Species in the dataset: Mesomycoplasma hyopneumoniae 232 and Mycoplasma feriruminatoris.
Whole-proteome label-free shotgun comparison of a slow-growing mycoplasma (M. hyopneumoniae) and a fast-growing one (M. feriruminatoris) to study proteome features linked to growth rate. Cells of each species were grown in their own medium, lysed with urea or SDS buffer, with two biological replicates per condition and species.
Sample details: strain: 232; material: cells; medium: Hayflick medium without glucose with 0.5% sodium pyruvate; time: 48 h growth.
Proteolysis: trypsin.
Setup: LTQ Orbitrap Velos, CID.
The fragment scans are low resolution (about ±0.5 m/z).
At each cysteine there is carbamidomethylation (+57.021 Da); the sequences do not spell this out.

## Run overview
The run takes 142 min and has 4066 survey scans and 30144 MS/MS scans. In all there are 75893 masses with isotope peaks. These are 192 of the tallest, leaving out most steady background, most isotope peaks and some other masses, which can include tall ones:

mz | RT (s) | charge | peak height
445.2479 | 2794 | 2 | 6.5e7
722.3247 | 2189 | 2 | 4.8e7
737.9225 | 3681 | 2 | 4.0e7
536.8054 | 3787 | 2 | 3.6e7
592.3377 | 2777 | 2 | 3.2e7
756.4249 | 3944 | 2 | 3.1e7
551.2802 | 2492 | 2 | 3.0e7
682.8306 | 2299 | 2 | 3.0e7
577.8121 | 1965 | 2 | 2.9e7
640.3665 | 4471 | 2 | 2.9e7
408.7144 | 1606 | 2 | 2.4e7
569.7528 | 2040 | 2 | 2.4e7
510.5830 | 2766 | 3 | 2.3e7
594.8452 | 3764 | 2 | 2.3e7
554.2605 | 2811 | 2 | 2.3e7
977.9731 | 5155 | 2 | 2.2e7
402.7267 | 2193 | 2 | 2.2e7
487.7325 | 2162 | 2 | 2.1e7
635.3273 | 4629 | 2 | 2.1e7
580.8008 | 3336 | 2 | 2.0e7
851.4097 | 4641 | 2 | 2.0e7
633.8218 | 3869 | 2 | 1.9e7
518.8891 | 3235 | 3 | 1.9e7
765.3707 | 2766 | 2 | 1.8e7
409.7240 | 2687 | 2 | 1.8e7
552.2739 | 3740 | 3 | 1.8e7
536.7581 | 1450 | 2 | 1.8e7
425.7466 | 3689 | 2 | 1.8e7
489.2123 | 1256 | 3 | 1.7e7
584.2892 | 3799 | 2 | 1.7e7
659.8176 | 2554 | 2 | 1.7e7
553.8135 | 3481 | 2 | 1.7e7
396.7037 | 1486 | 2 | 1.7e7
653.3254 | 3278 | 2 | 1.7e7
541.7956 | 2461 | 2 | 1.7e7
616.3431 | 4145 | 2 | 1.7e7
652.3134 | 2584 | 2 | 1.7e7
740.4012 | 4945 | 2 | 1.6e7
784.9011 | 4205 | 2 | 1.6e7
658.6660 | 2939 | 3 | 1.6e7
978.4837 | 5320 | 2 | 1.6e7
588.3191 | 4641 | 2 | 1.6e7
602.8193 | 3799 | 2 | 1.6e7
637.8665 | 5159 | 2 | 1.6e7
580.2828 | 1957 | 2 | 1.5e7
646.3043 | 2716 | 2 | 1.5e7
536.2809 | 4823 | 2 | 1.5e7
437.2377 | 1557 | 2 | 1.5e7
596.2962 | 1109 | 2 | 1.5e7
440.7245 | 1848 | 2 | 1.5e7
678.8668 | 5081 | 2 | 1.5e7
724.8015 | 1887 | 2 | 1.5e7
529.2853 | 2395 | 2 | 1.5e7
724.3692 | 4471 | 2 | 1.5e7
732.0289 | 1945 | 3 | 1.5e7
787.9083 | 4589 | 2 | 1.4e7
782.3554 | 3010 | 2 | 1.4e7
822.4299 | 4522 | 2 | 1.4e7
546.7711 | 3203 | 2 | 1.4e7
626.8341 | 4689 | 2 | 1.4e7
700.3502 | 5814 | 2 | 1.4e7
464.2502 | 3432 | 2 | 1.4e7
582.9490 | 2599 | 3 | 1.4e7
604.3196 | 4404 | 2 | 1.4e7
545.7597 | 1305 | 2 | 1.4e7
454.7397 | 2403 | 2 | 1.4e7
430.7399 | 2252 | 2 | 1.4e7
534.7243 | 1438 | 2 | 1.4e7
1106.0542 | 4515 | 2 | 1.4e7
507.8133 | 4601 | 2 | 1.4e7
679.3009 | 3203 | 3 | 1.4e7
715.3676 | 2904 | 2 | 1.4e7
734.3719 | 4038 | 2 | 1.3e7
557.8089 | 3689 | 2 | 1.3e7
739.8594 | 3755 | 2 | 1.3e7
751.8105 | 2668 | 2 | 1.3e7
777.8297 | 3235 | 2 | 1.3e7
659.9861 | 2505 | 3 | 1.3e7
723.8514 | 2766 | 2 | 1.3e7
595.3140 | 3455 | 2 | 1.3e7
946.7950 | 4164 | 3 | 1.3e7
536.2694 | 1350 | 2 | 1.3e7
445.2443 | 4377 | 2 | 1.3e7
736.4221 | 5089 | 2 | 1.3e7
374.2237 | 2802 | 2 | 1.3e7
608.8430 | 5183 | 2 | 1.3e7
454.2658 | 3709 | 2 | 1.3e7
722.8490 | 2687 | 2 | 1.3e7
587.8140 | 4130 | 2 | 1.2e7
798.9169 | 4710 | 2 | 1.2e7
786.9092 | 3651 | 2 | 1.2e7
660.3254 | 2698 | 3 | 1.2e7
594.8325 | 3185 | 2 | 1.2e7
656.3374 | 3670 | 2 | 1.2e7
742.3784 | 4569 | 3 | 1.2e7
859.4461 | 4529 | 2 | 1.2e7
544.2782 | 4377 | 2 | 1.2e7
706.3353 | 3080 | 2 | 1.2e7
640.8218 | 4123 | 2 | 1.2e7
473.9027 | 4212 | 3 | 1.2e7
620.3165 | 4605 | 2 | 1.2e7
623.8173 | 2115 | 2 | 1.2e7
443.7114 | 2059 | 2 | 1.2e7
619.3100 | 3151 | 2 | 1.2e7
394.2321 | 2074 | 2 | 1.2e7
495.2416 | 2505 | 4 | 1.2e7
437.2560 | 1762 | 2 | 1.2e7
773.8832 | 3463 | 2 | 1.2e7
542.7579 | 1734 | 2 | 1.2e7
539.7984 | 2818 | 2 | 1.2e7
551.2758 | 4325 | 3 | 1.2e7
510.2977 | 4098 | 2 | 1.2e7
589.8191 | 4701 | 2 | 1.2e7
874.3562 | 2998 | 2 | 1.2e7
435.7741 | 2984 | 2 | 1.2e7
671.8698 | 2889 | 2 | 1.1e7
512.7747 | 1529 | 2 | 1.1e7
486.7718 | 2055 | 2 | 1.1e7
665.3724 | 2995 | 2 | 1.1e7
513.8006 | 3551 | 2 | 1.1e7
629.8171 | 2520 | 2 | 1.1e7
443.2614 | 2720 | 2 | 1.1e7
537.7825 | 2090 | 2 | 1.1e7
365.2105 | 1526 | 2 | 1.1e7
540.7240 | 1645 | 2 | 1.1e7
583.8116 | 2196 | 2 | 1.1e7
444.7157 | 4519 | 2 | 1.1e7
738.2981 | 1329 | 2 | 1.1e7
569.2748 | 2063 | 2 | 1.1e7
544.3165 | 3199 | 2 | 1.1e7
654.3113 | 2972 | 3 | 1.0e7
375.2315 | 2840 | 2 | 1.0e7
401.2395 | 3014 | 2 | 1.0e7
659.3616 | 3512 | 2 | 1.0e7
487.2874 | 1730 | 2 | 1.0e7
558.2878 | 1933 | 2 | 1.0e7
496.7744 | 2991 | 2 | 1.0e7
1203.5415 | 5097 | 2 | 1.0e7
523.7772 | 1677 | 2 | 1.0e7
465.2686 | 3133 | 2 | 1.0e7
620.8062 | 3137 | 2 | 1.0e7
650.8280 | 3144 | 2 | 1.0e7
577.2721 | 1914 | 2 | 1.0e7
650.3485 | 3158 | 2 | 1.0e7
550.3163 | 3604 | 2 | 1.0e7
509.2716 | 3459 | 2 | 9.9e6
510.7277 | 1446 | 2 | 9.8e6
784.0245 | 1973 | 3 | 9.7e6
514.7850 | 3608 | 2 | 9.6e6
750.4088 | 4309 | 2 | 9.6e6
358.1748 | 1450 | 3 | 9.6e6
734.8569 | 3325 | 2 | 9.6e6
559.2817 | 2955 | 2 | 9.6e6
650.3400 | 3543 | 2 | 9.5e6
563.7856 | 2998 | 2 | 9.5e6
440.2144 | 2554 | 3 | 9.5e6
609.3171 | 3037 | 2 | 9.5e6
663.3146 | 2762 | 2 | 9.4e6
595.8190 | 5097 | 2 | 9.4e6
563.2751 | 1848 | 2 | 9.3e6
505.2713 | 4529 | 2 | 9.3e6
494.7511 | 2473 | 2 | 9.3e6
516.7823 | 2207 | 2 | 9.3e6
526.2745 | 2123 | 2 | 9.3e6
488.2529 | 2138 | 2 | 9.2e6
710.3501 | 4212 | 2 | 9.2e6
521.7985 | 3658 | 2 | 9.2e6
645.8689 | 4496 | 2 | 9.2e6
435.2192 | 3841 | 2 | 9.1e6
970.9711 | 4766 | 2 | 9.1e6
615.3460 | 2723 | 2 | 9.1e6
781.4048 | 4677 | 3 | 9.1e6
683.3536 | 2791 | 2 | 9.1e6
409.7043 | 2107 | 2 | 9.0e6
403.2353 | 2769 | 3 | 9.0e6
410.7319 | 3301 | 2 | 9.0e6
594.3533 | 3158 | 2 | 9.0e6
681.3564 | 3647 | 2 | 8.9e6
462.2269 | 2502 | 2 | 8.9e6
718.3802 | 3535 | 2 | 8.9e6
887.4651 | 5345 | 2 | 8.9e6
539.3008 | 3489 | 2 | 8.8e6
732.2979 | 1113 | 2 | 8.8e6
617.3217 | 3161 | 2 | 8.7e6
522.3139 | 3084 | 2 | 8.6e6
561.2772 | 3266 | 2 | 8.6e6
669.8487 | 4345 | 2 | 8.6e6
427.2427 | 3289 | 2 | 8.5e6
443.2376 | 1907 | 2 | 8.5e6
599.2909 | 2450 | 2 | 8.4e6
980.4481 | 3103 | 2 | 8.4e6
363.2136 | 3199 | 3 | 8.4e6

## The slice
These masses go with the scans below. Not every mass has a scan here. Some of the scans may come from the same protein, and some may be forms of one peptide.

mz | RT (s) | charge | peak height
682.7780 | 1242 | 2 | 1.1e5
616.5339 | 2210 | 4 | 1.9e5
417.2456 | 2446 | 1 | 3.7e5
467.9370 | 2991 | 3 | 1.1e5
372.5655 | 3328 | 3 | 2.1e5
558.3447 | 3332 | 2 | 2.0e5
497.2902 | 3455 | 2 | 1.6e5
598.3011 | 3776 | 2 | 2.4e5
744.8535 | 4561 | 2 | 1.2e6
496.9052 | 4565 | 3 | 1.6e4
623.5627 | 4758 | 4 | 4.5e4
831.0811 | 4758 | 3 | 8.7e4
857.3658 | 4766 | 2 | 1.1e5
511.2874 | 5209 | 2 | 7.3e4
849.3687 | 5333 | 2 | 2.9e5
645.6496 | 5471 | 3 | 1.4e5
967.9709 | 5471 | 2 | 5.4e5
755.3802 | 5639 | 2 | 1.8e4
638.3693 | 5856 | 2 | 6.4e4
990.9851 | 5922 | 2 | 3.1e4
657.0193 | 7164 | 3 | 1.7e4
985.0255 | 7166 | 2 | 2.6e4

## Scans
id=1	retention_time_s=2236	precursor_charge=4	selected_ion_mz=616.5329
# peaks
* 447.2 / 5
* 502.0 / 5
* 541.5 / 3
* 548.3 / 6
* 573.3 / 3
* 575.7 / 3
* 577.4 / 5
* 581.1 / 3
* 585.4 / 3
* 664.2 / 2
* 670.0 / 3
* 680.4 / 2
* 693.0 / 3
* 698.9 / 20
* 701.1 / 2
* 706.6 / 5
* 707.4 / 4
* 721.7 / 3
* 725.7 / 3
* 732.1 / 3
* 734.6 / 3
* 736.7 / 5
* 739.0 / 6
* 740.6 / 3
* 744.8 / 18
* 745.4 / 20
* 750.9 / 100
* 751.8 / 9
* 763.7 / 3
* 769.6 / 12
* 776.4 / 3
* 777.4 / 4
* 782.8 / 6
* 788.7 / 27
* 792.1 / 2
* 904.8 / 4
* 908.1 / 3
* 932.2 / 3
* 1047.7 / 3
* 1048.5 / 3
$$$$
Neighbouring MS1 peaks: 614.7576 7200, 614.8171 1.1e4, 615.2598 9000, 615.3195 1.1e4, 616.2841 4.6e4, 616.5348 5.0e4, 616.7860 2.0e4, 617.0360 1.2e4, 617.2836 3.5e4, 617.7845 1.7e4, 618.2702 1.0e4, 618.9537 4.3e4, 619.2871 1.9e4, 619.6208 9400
Peak annotations: no ion series assigned
Plausible peptides: no confident match

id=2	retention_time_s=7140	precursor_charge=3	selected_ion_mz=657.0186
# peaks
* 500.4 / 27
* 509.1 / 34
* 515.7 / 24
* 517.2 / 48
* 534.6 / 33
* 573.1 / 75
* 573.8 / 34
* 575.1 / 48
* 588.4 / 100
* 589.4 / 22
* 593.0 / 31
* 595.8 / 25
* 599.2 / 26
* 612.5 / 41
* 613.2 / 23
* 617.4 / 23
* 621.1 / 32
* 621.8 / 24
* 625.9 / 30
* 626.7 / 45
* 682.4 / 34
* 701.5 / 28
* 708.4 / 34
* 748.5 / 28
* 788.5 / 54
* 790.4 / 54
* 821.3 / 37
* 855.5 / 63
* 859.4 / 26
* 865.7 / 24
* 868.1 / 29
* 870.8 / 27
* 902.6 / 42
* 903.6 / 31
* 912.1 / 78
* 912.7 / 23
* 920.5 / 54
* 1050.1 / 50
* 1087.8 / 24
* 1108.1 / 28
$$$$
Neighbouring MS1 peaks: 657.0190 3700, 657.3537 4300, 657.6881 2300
Peak annotations: 588.4 is y5, 855.5 is b15++, 788.5 is y7, 920.5 is b8, 575.1 is y10++, 517.2 is y4, 902.6 is y8, 708.4 is b6, 534.6 is b9++, 903.6 is y8 iso1, 625.9 is b11-H2O++, 868.1 is y15++, 701.5 is y6, 500.4 is y4-NH3, 589.4 is y5 iso1
Plausible peptides: {"FSPFQTLVFNSLAQEIK": "almost certain"}
From: Uncharacterized protein (mhp313, Q600Z0, Mesomycoplasma hyopneumoniae)

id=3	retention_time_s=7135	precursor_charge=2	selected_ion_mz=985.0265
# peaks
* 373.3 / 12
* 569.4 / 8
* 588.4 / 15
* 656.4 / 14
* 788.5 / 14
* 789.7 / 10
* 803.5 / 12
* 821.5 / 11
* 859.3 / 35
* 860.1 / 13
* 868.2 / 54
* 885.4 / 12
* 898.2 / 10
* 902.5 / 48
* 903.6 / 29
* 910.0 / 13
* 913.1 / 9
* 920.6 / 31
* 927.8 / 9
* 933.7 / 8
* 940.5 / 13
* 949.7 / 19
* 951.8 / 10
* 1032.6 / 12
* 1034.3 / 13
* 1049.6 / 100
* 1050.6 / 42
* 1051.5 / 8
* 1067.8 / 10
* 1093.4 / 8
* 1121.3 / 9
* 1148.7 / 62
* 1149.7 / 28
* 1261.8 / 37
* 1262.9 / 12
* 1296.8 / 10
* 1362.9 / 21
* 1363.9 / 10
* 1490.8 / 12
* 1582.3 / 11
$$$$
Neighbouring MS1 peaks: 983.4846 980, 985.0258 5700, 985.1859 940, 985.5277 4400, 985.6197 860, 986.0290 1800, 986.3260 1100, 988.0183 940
The same neutral mass as scan 2, at another charge and at about the same time. Shared peaks include that scan's b8, y5, y7, y8 and y15++.
Peak annotations: 1049.6 is y9, 1148.7 is y10, 868.2 is y15++, 902.5 is y8, 1050.6 is y9 iso1, 1261.8 is y11, 920.6 is b8, 903.6 is y8 iso1, 1149.7 is y10 iso1, 1362.9 is y12, 588.4 is y5, 788.5 is y7, 1262.9 is y11 iso1, 1490.8 is y13, 885.4 is y8-NH3, 803.5 is b7-H2O, 1032.6 is y9-NH3, 821.5 is b7, 1363.9 is y12 iso1
Plausible peptides: {"FSPFQTLVFNSLAQEIK": "almost certain"}
From: Uncharacterized protein (mhp313, Q600Z0, Mesomycoplasma hyopneumoniae)

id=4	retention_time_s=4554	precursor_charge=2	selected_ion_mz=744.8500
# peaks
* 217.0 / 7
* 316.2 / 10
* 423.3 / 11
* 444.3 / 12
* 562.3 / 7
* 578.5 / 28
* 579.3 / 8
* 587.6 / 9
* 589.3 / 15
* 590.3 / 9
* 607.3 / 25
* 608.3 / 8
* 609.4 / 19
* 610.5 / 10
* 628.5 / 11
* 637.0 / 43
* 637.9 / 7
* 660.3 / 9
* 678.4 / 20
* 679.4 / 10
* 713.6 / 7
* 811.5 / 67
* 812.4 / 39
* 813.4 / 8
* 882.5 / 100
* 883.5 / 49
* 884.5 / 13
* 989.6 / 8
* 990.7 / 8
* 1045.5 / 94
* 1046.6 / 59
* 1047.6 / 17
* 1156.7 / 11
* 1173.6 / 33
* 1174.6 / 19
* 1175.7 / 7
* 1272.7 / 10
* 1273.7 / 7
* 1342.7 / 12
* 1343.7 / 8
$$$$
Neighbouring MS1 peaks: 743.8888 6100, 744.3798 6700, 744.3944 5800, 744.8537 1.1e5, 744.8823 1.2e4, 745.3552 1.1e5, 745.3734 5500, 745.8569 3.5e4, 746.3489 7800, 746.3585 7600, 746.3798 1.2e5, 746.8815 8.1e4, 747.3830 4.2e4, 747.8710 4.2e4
Peak annotations: 882.5 is y7, 1045.5 is y8, 811.5 is y6, 1046.6 is y8 iso1, 883.5 is y7 iso1, 637.0 is y10++, 812.4 is y6 iso1, 1173.6 is y9, 578.5 is y9-H2O++, 607.3 is b5, 678.4 is b6, 1174.6 is y9 iso1, 609.4 is y4, 589.3 is b5-H2O, 444.3 is b4, 1342.7 is b11, 1156.7 is y9-NH3, 423.3 is y3, 679.4 is b6 iso1, 610.5 is y4 iso1, 316.2 is b3, 1272.7 is y10, 660.3 is b6-H2O, 587.6 is y9++, 608.3 is b5 iso1, 1343.7 is b11 iso1, 217.0 is b2, 1273.7 is y10 iso1
Plausible peptides: {"SEVQYASDWYLK": "highly likely"}
From: Uncharacterized protein (mhp313, Q600Z0, Mesomycoplasma hyopneumoniae)

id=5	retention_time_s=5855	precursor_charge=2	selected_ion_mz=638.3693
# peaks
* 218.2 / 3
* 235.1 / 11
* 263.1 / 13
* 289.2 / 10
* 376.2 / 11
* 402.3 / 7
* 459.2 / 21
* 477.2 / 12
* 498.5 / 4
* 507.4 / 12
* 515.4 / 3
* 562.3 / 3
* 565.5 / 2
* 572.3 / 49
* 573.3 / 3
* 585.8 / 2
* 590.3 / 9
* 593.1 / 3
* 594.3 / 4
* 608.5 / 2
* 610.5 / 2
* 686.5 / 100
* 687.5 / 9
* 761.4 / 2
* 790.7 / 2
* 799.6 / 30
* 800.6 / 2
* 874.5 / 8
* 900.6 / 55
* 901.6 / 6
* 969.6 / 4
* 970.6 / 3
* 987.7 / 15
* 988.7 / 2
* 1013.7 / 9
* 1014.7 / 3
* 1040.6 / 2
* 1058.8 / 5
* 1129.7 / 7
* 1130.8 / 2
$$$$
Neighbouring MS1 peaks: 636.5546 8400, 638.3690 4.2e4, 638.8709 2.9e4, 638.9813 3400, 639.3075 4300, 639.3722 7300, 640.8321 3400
Peak annotations: 686.5 is y7, 900.6 is y9, 572.3 is b5-H2O, 799.6 is y8, 459.2 is b4-H2O, 987.7 is b9, 263.1 is b2, 507.4 is y10++, 477.2 is b4, 376.2 is b3, 235.1 is a2, 289.2 is y3, 1013.7 is y10, 590.3 is b5, 687.5 is y7 iso1, 874.5 is b8, 402.3 is y4, 1129.7 is b11, 901.6 is y9 iso1, 1058.8 is b10, 969.6 is b9-H2O, 562.3 is a5, 218.2 is y2, 1014.7 is y10 iso1, 515.4 is y5, 1040.6 is b10-H2O, 800.6 is y8 iso1, 988.7 is b9 iso1, 1130.8 is b11 iso1, 761.4 is b7
Plausible peptides: {"DFITIGNLIAAK": "almost certain"}
From: Cof-type HAD-IIB family hydrolase (mhp103, Q601U8, Mesomycoplasma hyopneumoniae)

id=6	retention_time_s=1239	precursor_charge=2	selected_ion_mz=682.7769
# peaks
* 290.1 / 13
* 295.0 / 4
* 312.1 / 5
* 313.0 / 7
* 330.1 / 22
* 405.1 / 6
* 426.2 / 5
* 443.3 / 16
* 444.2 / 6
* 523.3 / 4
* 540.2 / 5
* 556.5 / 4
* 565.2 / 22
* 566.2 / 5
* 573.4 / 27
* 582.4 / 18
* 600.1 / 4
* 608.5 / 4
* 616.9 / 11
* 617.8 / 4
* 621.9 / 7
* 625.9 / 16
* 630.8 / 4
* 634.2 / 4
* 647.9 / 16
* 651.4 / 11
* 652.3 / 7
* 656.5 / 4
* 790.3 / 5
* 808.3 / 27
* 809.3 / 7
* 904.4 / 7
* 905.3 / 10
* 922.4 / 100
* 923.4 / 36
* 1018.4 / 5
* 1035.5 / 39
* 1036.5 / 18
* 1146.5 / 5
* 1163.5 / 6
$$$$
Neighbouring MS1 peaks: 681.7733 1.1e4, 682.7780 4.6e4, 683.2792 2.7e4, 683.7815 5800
Peak annotations: 922.4 is y7, 1035.5 is y8, 923.4 is y7 iso1, 808.3 is y6, 573.4 is y9-H2O++, 330.1 is b3, 565.2 is y4, 582.4 is y9++, 1036.5 is y8 iso1, 443.3 is b4, 625.9 is y10++, 290.1 is y2, 616.9 is y10-H2O++, 905.3 is y7-NH3, 809.3 is y6 iso1, 313.0 is b3-NH3, 904.4 is y7-H2O, 405.1 is y3, 1163.5 is y9, 444.2 is b4 iso1, 566.2 is y4 iso1, 312.1 is b3-H2O, 1146.5 is y9-NH3, 1018.4 is y8-NH3, 426.2 is b4-NH3, 790.3 is y6-H2O, 540.2 is b5-NH3
Plausible peptides: {"NSQINENCDDR": "almost certain"}
From: NIF system FeS cluster assembly NifU N-terminal domain-containing protein (mhp216, Q601I6, Mesomycoplasma hyopneumoniae)

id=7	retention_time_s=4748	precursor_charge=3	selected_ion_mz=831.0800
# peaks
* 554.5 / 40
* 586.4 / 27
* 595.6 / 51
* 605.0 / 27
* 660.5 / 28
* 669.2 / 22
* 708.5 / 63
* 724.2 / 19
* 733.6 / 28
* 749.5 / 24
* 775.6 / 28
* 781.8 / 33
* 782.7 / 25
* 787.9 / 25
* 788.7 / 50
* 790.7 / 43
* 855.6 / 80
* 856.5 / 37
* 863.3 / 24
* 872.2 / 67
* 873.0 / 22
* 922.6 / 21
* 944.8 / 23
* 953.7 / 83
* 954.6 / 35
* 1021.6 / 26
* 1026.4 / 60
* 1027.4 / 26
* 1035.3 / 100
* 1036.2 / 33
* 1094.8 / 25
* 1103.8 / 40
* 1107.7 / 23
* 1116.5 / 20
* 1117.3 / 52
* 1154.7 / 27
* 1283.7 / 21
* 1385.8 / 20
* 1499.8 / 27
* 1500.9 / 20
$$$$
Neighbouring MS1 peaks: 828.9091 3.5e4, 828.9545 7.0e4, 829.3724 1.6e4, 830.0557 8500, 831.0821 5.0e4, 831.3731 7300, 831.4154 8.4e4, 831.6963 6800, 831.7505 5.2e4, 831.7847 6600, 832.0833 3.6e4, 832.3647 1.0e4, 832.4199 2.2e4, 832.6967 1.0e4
Peak annotations: 1035.3 is b16++, 953.7 is b15++, 855.6 is b7, 872.2 is b14++, 708.5 is b6, 1026.4 is y7 or b16-H2O++, 595.6 is y13+++ or b5, 790.7 is b13++, 1103.8 is y17++, 554.5 is b9++, 856.5 is b7 iso1, 733.6 is b12++, 660.5 is b11-H2O++, 1499.8 is y11, 605.0 is b10++, 1154.7 is y8, 586.4 is y4, 1094.8 is y17-H2O++, 749.5 is y5, 863.3 is b14-H2O++, 944.8 is b15-H2O++, 1107.7 is b9 or b17-H2O++, 669.2 is b11++, 1283.7 is y9, 1116.5 is b17++, 1500.9 is y11 iso1
Plausible peptides: {"ERPVIIFHDTEQNYYYYIK": "almost certain"}
From: Uncharacterized protein (mhp313, Q600Z0, Mesomycoplasma hyopneumoniae)

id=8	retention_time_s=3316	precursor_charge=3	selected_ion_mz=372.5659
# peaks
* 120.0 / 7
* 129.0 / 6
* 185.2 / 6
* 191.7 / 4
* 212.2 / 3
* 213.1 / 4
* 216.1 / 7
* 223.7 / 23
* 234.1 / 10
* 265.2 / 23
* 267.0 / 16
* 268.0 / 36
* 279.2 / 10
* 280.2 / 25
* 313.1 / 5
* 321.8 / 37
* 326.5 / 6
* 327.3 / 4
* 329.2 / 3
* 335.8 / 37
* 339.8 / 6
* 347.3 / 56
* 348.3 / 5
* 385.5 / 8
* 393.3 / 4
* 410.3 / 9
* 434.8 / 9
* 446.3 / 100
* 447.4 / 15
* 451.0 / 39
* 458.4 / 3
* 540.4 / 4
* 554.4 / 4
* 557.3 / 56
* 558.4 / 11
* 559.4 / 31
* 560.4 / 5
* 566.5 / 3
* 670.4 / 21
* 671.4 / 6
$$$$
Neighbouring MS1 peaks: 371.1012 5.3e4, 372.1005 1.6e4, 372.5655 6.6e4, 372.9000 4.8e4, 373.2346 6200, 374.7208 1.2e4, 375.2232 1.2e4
Peak annotations: 446.3 is y4, 557.3 is b5, 347.3 is y3, 451.0 is y8++, 335.8 is b6++, 559.4 is y5, 280.2 is y5++, 223.7 is y4++, 670.4 is b6, 447.4 is y4 iso1, 558.4 is b5 iso1, 234.1 is y2, 279.2 is b5++, 410.3 is b4, 385.5 is b7++, 120.0 is imm. F, 671.4 is b6 iso1, 560.4 is y5 iso1, 313.1 is b3, 329.2 is y3-H2O
Plausible peptides: {"SKPPFIVISK": "almost certain"}
From: Uncharacterized protein (mhp313, Q600Z0, Mesomycoplasma hyopneumoniae)

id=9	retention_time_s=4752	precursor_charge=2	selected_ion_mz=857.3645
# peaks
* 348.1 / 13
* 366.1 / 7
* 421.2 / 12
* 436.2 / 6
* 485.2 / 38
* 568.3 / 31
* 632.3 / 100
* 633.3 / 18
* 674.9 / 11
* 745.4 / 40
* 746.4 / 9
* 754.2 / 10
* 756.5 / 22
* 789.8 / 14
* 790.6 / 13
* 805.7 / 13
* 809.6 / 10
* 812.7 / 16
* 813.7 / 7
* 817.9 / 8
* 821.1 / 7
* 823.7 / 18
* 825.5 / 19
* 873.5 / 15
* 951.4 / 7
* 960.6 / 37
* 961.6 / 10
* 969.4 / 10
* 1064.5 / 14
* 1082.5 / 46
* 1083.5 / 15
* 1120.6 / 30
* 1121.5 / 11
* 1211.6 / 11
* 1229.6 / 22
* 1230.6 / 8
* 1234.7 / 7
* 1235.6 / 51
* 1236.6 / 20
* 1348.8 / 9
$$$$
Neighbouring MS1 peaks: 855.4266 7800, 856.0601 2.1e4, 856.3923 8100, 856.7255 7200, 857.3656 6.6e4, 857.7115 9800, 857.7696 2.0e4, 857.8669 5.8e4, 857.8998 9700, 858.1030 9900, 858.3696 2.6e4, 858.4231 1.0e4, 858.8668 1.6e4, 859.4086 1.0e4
Peak annotations: 632.3 is y4, 1235.6 is y9, 1082.5 is b9, 745.4 is y5, 485.2 is y3, 960.6 is y7, 1120.6 is y8, 1229.6 is b10, 756.5 is y11++, 1236.6 is y9 iso1, 633.3 is y4 iso1, 1083.5 is b9 iso1, 873.5 is y6, 1064.5 is b9-H2O, 348.1 is b3-H2O, 1121.5 is y8 iso1, 674.9 is y10++, 1211.6 is b10-H2O, 969.4 is b8, 961.6 is y7 iso1, 754.2 is b6, 1348.8 is y10, 746.4 is y5 iso1, 1230.6 is b10 iso1, 366.1 is b3, 951.4 is b8-H2O
Plausible peptides: {"DSYLDCSQIFYM(ox)R": "almost certain"}
From: Uncharacterized protein (mhp313, Q600Z0, Mesomycoplasma hyopneumoniae)

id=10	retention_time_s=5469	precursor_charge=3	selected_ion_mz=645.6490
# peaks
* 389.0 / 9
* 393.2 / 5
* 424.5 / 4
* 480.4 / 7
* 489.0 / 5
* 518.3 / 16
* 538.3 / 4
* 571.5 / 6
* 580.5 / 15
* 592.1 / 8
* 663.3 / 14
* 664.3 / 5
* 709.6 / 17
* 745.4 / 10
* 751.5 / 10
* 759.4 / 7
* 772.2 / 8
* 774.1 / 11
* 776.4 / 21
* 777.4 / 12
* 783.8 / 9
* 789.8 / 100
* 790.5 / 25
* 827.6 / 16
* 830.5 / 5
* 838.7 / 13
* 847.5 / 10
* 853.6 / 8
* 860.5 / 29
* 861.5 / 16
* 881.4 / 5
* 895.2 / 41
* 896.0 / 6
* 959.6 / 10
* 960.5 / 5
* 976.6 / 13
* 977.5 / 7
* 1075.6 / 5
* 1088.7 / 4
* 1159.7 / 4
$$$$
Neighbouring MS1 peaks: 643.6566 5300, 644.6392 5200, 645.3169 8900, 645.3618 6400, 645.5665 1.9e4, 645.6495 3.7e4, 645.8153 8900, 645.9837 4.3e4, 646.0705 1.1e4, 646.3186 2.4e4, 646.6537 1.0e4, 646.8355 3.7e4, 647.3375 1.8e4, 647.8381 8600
Peak annotations: 895.2 is b16++, 860.5 is y7, 776.4 is b7, 709.6 is b13++, 861.5 is y7 iso1, 518.3 is y4, 580.5 is y10++, 663.3 is b6, 976.6 is b9, 838.7 is b15++, 777.4 is b7 iso1, 774.1 is b14++, 959.6 is y8, 745.4 is y6, 847.5 is b8, 592.1 is b5, 772.2 is y14++, 853.6 is y15++, 977.5 is b9 iso1, 759.4 is b7-NH3, 960.5 is y8 iso1, 664.3 is b6 iso1, 393.2 is b3, 1075.6 is b10, 489.0 is b9++, 538.3 is b10++, 424.5 is b8++, 1088.7 is y9, 1159.7 is y10
Plausible peptides: {"NDYAQAIAEVDNIEEIK": "almost certain"}
From: Uncharacterized protein (mhp313, Q600Z0, Mesomycoplasma hyopneumoniae)

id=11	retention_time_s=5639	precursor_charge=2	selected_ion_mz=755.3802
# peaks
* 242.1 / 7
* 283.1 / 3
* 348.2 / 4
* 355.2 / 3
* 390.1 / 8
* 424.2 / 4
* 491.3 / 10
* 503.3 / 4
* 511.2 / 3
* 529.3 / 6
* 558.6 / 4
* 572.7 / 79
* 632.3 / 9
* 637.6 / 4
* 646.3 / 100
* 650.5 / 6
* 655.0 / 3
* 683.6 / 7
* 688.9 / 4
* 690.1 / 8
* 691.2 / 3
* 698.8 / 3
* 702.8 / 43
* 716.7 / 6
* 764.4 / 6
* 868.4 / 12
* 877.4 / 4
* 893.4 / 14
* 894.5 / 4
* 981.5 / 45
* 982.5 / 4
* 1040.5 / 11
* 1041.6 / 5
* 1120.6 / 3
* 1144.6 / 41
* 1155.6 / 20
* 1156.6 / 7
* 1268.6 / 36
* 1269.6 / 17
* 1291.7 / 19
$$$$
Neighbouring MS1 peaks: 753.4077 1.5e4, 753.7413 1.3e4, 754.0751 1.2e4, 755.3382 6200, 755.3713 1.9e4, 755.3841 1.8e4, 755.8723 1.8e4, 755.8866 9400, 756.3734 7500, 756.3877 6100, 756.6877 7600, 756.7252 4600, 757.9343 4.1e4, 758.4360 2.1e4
Peak annotations: 1268.6 is y10, 1155.6 is y9, 1269.6 is y10 iso1, 893.4 is y7, 1040.5 is y8, 632.3 is y5-H2O, 690.1 is y11-H2O++, 390.1 is y3, 1156.6 is y9 iso1, 242.1 is b2, 764.4 is y6, 650.5 is y5, 1041.6 is y8 iso1, 503.3 is y4, 894.5 is y7 iso1, 1120.6 is b9, 698.8 is y11++, 355.2 is b3
Plausible peptides: {"IQIDFENFINEK": "almost certain"}
From: Cof-type HAD-IIB family hydrolase (mhp103, Q601U8, Mesomycoplasma hyopneumoniae)

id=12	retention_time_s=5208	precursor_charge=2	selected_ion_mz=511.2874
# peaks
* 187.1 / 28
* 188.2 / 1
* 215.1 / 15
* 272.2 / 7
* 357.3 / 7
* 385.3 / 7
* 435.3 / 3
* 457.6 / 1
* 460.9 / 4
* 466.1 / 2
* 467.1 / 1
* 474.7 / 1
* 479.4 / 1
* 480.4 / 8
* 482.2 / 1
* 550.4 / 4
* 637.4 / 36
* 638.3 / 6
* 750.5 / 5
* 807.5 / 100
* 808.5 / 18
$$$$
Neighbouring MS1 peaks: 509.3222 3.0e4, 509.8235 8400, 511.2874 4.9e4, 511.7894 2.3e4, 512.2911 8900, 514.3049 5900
Peak annotations: 807.5 is y7, 637.4 is y5, 187.1 is a2, 808.5 is y7 iso1, 215.1 is b2, 385.3 is b4, 357.3 is a4, 272.2 is b3, 638.3 is y5 iso1, 750.5 is y6, 550.4 is y4, 460.9 is y8++, 435.3 is y3
Plausible peptides: {"TIGISDFLR": "almost certain"}
From: Cof-type HAD-IIB family hydrolase (mhp103, Q601U8, Mesomycoplasma hyopneumoniae)

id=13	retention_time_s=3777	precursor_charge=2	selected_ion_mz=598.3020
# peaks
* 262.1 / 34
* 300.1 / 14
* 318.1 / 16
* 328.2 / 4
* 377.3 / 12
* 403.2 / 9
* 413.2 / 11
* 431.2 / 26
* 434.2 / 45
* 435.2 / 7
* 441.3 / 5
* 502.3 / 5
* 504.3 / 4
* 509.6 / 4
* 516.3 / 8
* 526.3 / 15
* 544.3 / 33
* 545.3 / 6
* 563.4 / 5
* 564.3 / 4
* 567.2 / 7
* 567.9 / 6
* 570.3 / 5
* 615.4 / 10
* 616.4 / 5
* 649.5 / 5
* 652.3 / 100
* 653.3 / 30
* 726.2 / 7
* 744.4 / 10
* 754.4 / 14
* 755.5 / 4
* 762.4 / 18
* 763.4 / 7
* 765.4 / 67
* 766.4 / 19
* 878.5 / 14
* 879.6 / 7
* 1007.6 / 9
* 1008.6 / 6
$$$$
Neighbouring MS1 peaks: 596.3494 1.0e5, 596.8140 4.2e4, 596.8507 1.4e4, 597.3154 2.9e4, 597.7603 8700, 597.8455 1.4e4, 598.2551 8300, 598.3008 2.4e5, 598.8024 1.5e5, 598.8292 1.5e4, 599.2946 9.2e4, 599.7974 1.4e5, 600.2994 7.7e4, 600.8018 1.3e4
Peak annotations: 652.3 is y6, 765.4 is y7, 434.2 is y4, 262.1 is y2, 544.3 is b5, 653.3 is y6 iso1, 431.2 is b4, 766.4 is y7 iso1, 762.4 is b7, 318.1 is b3, 526.3 is b5-H2O, 878.5 is y8, 300.1 is b3-H2O, 377.3 is y3, 413.2 is b4-H2O, 615.4 is b6, 744.4 is b7-H2O, 1007.6 is y9, 403.2 is a4, 516.3 is a5, 763.4 is b7 iso1, 435.2 is y4 iso1, 879.6 is y8 iso1, 545.3 is b5 iso1, 1008.6 is y9 iso1, 616.4 is b6 iso1, 563.4 is y5-H2O, 504.3 is y9++
Plausible peptides: {"TSEIIAFGDSR": "almost certain"}
From: Cof-type HAD-IIB family hydrolase (mhp103, Q601U8, Mesomycoplasma hyopneumoniae)

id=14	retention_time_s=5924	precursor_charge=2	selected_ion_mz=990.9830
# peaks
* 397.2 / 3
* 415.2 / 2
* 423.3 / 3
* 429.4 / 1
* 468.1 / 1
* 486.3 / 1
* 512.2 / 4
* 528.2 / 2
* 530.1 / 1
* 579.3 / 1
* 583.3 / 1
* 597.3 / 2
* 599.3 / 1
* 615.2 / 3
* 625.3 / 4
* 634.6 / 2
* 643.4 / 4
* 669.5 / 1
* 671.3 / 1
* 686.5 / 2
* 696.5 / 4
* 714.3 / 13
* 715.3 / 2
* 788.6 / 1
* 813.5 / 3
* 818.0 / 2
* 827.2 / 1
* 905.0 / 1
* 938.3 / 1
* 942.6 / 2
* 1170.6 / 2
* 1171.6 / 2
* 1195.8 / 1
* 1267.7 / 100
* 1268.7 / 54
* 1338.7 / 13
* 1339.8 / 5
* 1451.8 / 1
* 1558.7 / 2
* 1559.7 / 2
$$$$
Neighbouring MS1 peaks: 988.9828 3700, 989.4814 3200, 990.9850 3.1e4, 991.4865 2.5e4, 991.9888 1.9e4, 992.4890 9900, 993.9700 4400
Peak annotations: 1267.7 is y11, 1268.7 is y11 iso1, 714.3 is b7, 1338.7 is y12, 1339.8 is y12 iso1, 512.2 is b5-H2O, 625.3 is b6-H2O, 696.5 is b7-H2O, 643.4 is b6, 813.5 is y7, 615.2 is a6, 423.3 is y3, 397.2 is b4-H2O, 1170.6 is y10, 634.6 is y11++, 415.2 is b4, 715.3 is b7 iso1, 1558.7 is b15, 942.6 is y8, 1171.6 is y10 iso1, 1559.7 is b15 iso1, 579.3 is y5
Plausible peptides: {"EVADDLAPPMESFGVYLK": "almost certain"}
From: Cof-type HAD-IIB family hydrolase (mhp103, Q601U8, Mesomycoplasma hyopneumoniae)

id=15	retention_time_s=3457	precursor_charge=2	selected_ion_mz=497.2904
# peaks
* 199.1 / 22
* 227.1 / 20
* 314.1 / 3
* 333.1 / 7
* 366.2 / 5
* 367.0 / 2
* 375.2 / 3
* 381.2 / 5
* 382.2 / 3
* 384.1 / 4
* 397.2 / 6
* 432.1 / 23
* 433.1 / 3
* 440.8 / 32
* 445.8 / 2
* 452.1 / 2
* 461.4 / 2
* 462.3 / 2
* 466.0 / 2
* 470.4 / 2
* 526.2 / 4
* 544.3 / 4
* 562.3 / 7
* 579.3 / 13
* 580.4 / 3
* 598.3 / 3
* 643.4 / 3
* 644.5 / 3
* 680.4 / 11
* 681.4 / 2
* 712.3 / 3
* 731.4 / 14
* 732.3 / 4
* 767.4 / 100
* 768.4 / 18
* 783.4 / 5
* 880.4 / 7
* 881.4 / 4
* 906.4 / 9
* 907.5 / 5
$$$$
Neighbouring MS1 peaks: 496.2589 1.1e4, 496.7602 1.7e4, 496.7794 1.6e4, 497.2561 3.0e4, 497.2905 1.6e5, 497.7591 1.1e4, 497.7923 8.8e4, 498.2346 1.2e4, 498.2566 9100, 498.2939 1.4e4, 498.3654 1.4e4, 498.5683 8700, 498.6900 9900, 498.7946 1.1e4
Peak annotations: 767.4 is y7, 440.8 is y8++, 199.1 is a2, 227.1 is b2, 768.4 is y7 iso1, 579.3 is y5, 680.4 is y6, 880.4 is y8, 333.1 is y3, 397.2 is b4-H2O, 544.3 is b5-H2O, 881.4 is y8 iso1, 314.1 is b3, 580.4 is y5 iso1, 643.4 is b6-H2O, 681.4 is y6 iso1
Plausible peptides: {"IISTFVTGR": "almost certain"}
From: Cof-type HAD-IIB family hydrolase (mhp103, Q601U8, Mesomycoplasma hyopneumoniae)

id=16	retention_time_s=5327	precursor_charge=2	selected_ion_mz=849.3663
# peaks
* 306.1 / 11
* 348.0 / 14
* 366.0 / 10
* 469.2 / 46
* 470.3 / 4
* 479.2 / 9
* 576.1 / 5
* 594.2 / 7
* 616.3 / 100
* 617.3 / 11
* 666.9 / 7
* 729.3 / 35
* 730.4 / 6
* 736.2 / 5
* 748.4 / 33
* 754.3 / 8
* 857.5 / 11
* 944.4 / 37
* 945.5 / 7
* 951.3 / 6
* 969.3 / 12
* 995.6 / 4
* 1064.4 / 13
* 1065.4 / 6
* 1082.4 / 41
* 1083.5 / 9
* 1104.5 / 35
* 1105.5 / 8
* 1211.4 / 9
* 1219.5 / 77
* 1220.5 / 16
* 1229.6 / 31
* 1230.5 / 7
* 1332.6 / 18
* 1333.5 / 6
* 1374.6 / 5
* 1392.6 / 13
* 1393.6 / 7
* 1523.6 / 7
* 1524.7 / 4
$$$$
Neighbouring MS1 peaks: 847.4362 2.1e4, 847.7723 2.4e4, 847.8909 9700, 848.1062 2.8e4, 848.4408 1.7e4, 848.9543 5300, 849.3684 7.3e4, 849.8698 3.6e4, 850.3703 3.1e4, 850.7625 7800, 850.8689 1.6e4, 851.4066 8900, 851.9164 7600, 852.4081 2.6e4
Against scan 9, the neutral mass is about 16.00 Da lighter. Shared peaks include that scan's b3, b6, b8, b9 and b10. Moved by the same mass: scan 9's y3 to 469.2, y4 to 616.3, y5 to 729.3, y6 to 857.5, y7 to 944.4.
Peak annotations: 616.3 is y4, 1219.5 is y9, 469.2 is y3, 1082.4 is b9, 944.4 is y7, 1104.5 is y8, 729.3 is y5, 748.4 is y11++, 1229.6 is b10, 1332.6 is y10, 1220.5 is y9 iso1, 348.0 is b3-H2O, 1064.4 is b9-H2O, 1392.6 is b11, 969.3 is b8, 857.5 is y6, 306.1 is y2, 617.3 is y4 iso1, 366.0 is b3, 1083.5 is b9 iso1, 1211.4 is b10-H2O, 479.2 is b4, 754.3 is b6, 1105.5 is y8 iso1, 1230.5 is b10 iso1, 666.9 is y10++, 1523.6 is b12, 945.5 is y7 iso1, 1393.6 is b11 iso1, 594.2 is b5, 1333.5 is y10 iso1, 951.3 is b8-H2O, 730.4 is y5 iso1, 1374.6 is b11-H2O, 736.2 is b6-H2O, 576.1 is b5-H2O, 1524.7 is b12 iso1, 470.3 is y3 iso1
Plausible peptides: {"DSYLDCSQIFYMR": "almost certain"}
From: Uncharacterized protein (mhp313, Q600Z0, Mesomycoplasma hyopneumoniae)

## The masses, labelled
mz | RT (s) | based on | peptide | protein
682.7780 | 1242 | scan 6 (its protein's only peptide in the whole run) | NSQINENCDDR | mhp216 (rests on one peptide)
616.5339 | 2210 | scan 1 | unknown | -
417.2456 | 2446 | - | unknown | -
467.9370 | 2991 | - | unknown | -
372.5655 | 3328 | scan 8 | SKPPFIVISK | mhp313
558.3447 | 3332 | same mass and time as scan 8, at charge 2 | SKPPFIVISK | mhp313
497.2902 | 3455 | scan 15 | IISTFVTGR | mhp103
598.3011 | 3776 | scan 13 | TSEIIAFGDSR | mhp103
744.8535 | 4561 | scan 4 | SEVQYASDWYLK | mhp313
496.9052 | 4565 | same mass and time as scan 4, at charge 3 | SEVQYASDWYLK | mhp313
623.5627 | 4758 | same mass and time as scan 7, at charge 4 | ERPVIIFHDTEQNYYYYIK | mhp313
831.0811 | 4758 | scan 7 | ERPVIIFHDTEQNYYYYIK | mhp313
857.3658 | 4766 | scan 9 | DSYLDCSQIFYM(ox)R | mhp313
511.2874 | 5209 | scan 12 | TIGISDFLR | mhp103
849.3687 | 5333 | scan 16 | DSYLDCSQIFYMR | mhp313
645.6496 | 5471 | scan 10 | NDYAQAIAEVDNIEEIK | mhp313
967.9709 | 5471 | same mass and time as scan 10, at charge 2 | NDYAQAIAEVDNIEEIK | mhp313
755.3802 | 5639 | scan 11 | IQIDFENFINEK | mhp103
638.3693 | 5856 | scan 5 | DFITIGNLIAAK | mhp103
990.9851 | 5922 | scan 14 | EVADDLAPPMESFGVYLK | mhp103
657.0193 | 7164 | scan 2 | FSPFQTLVFNSLAQEIK | mhp313
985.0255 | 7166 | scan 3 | FSPFQTLVFNSLAQEIK | mhp313

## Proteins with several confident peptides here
- Scans 2, 3, 4, 7, 8, 9, 10 and 16: 6 peptides of Uncharacterized protein (mhp313, Q600Z0, Mesomycoplasma hyopneumoniae). These scans cover residues 18-53, 87-99, 139-148 and 160-188 of its 360 residues.
- Scans 5, 11, 12, 13, 14 and 15: 6 peptides of Cof-type HAD-IIB family hydrolase (mhp103, Q601U8, Mesomycoplasma hyopneumoniae). These scans cover residues 39-59, 85-93, 161-172, 210-220 and 244-261 of its 269 residues.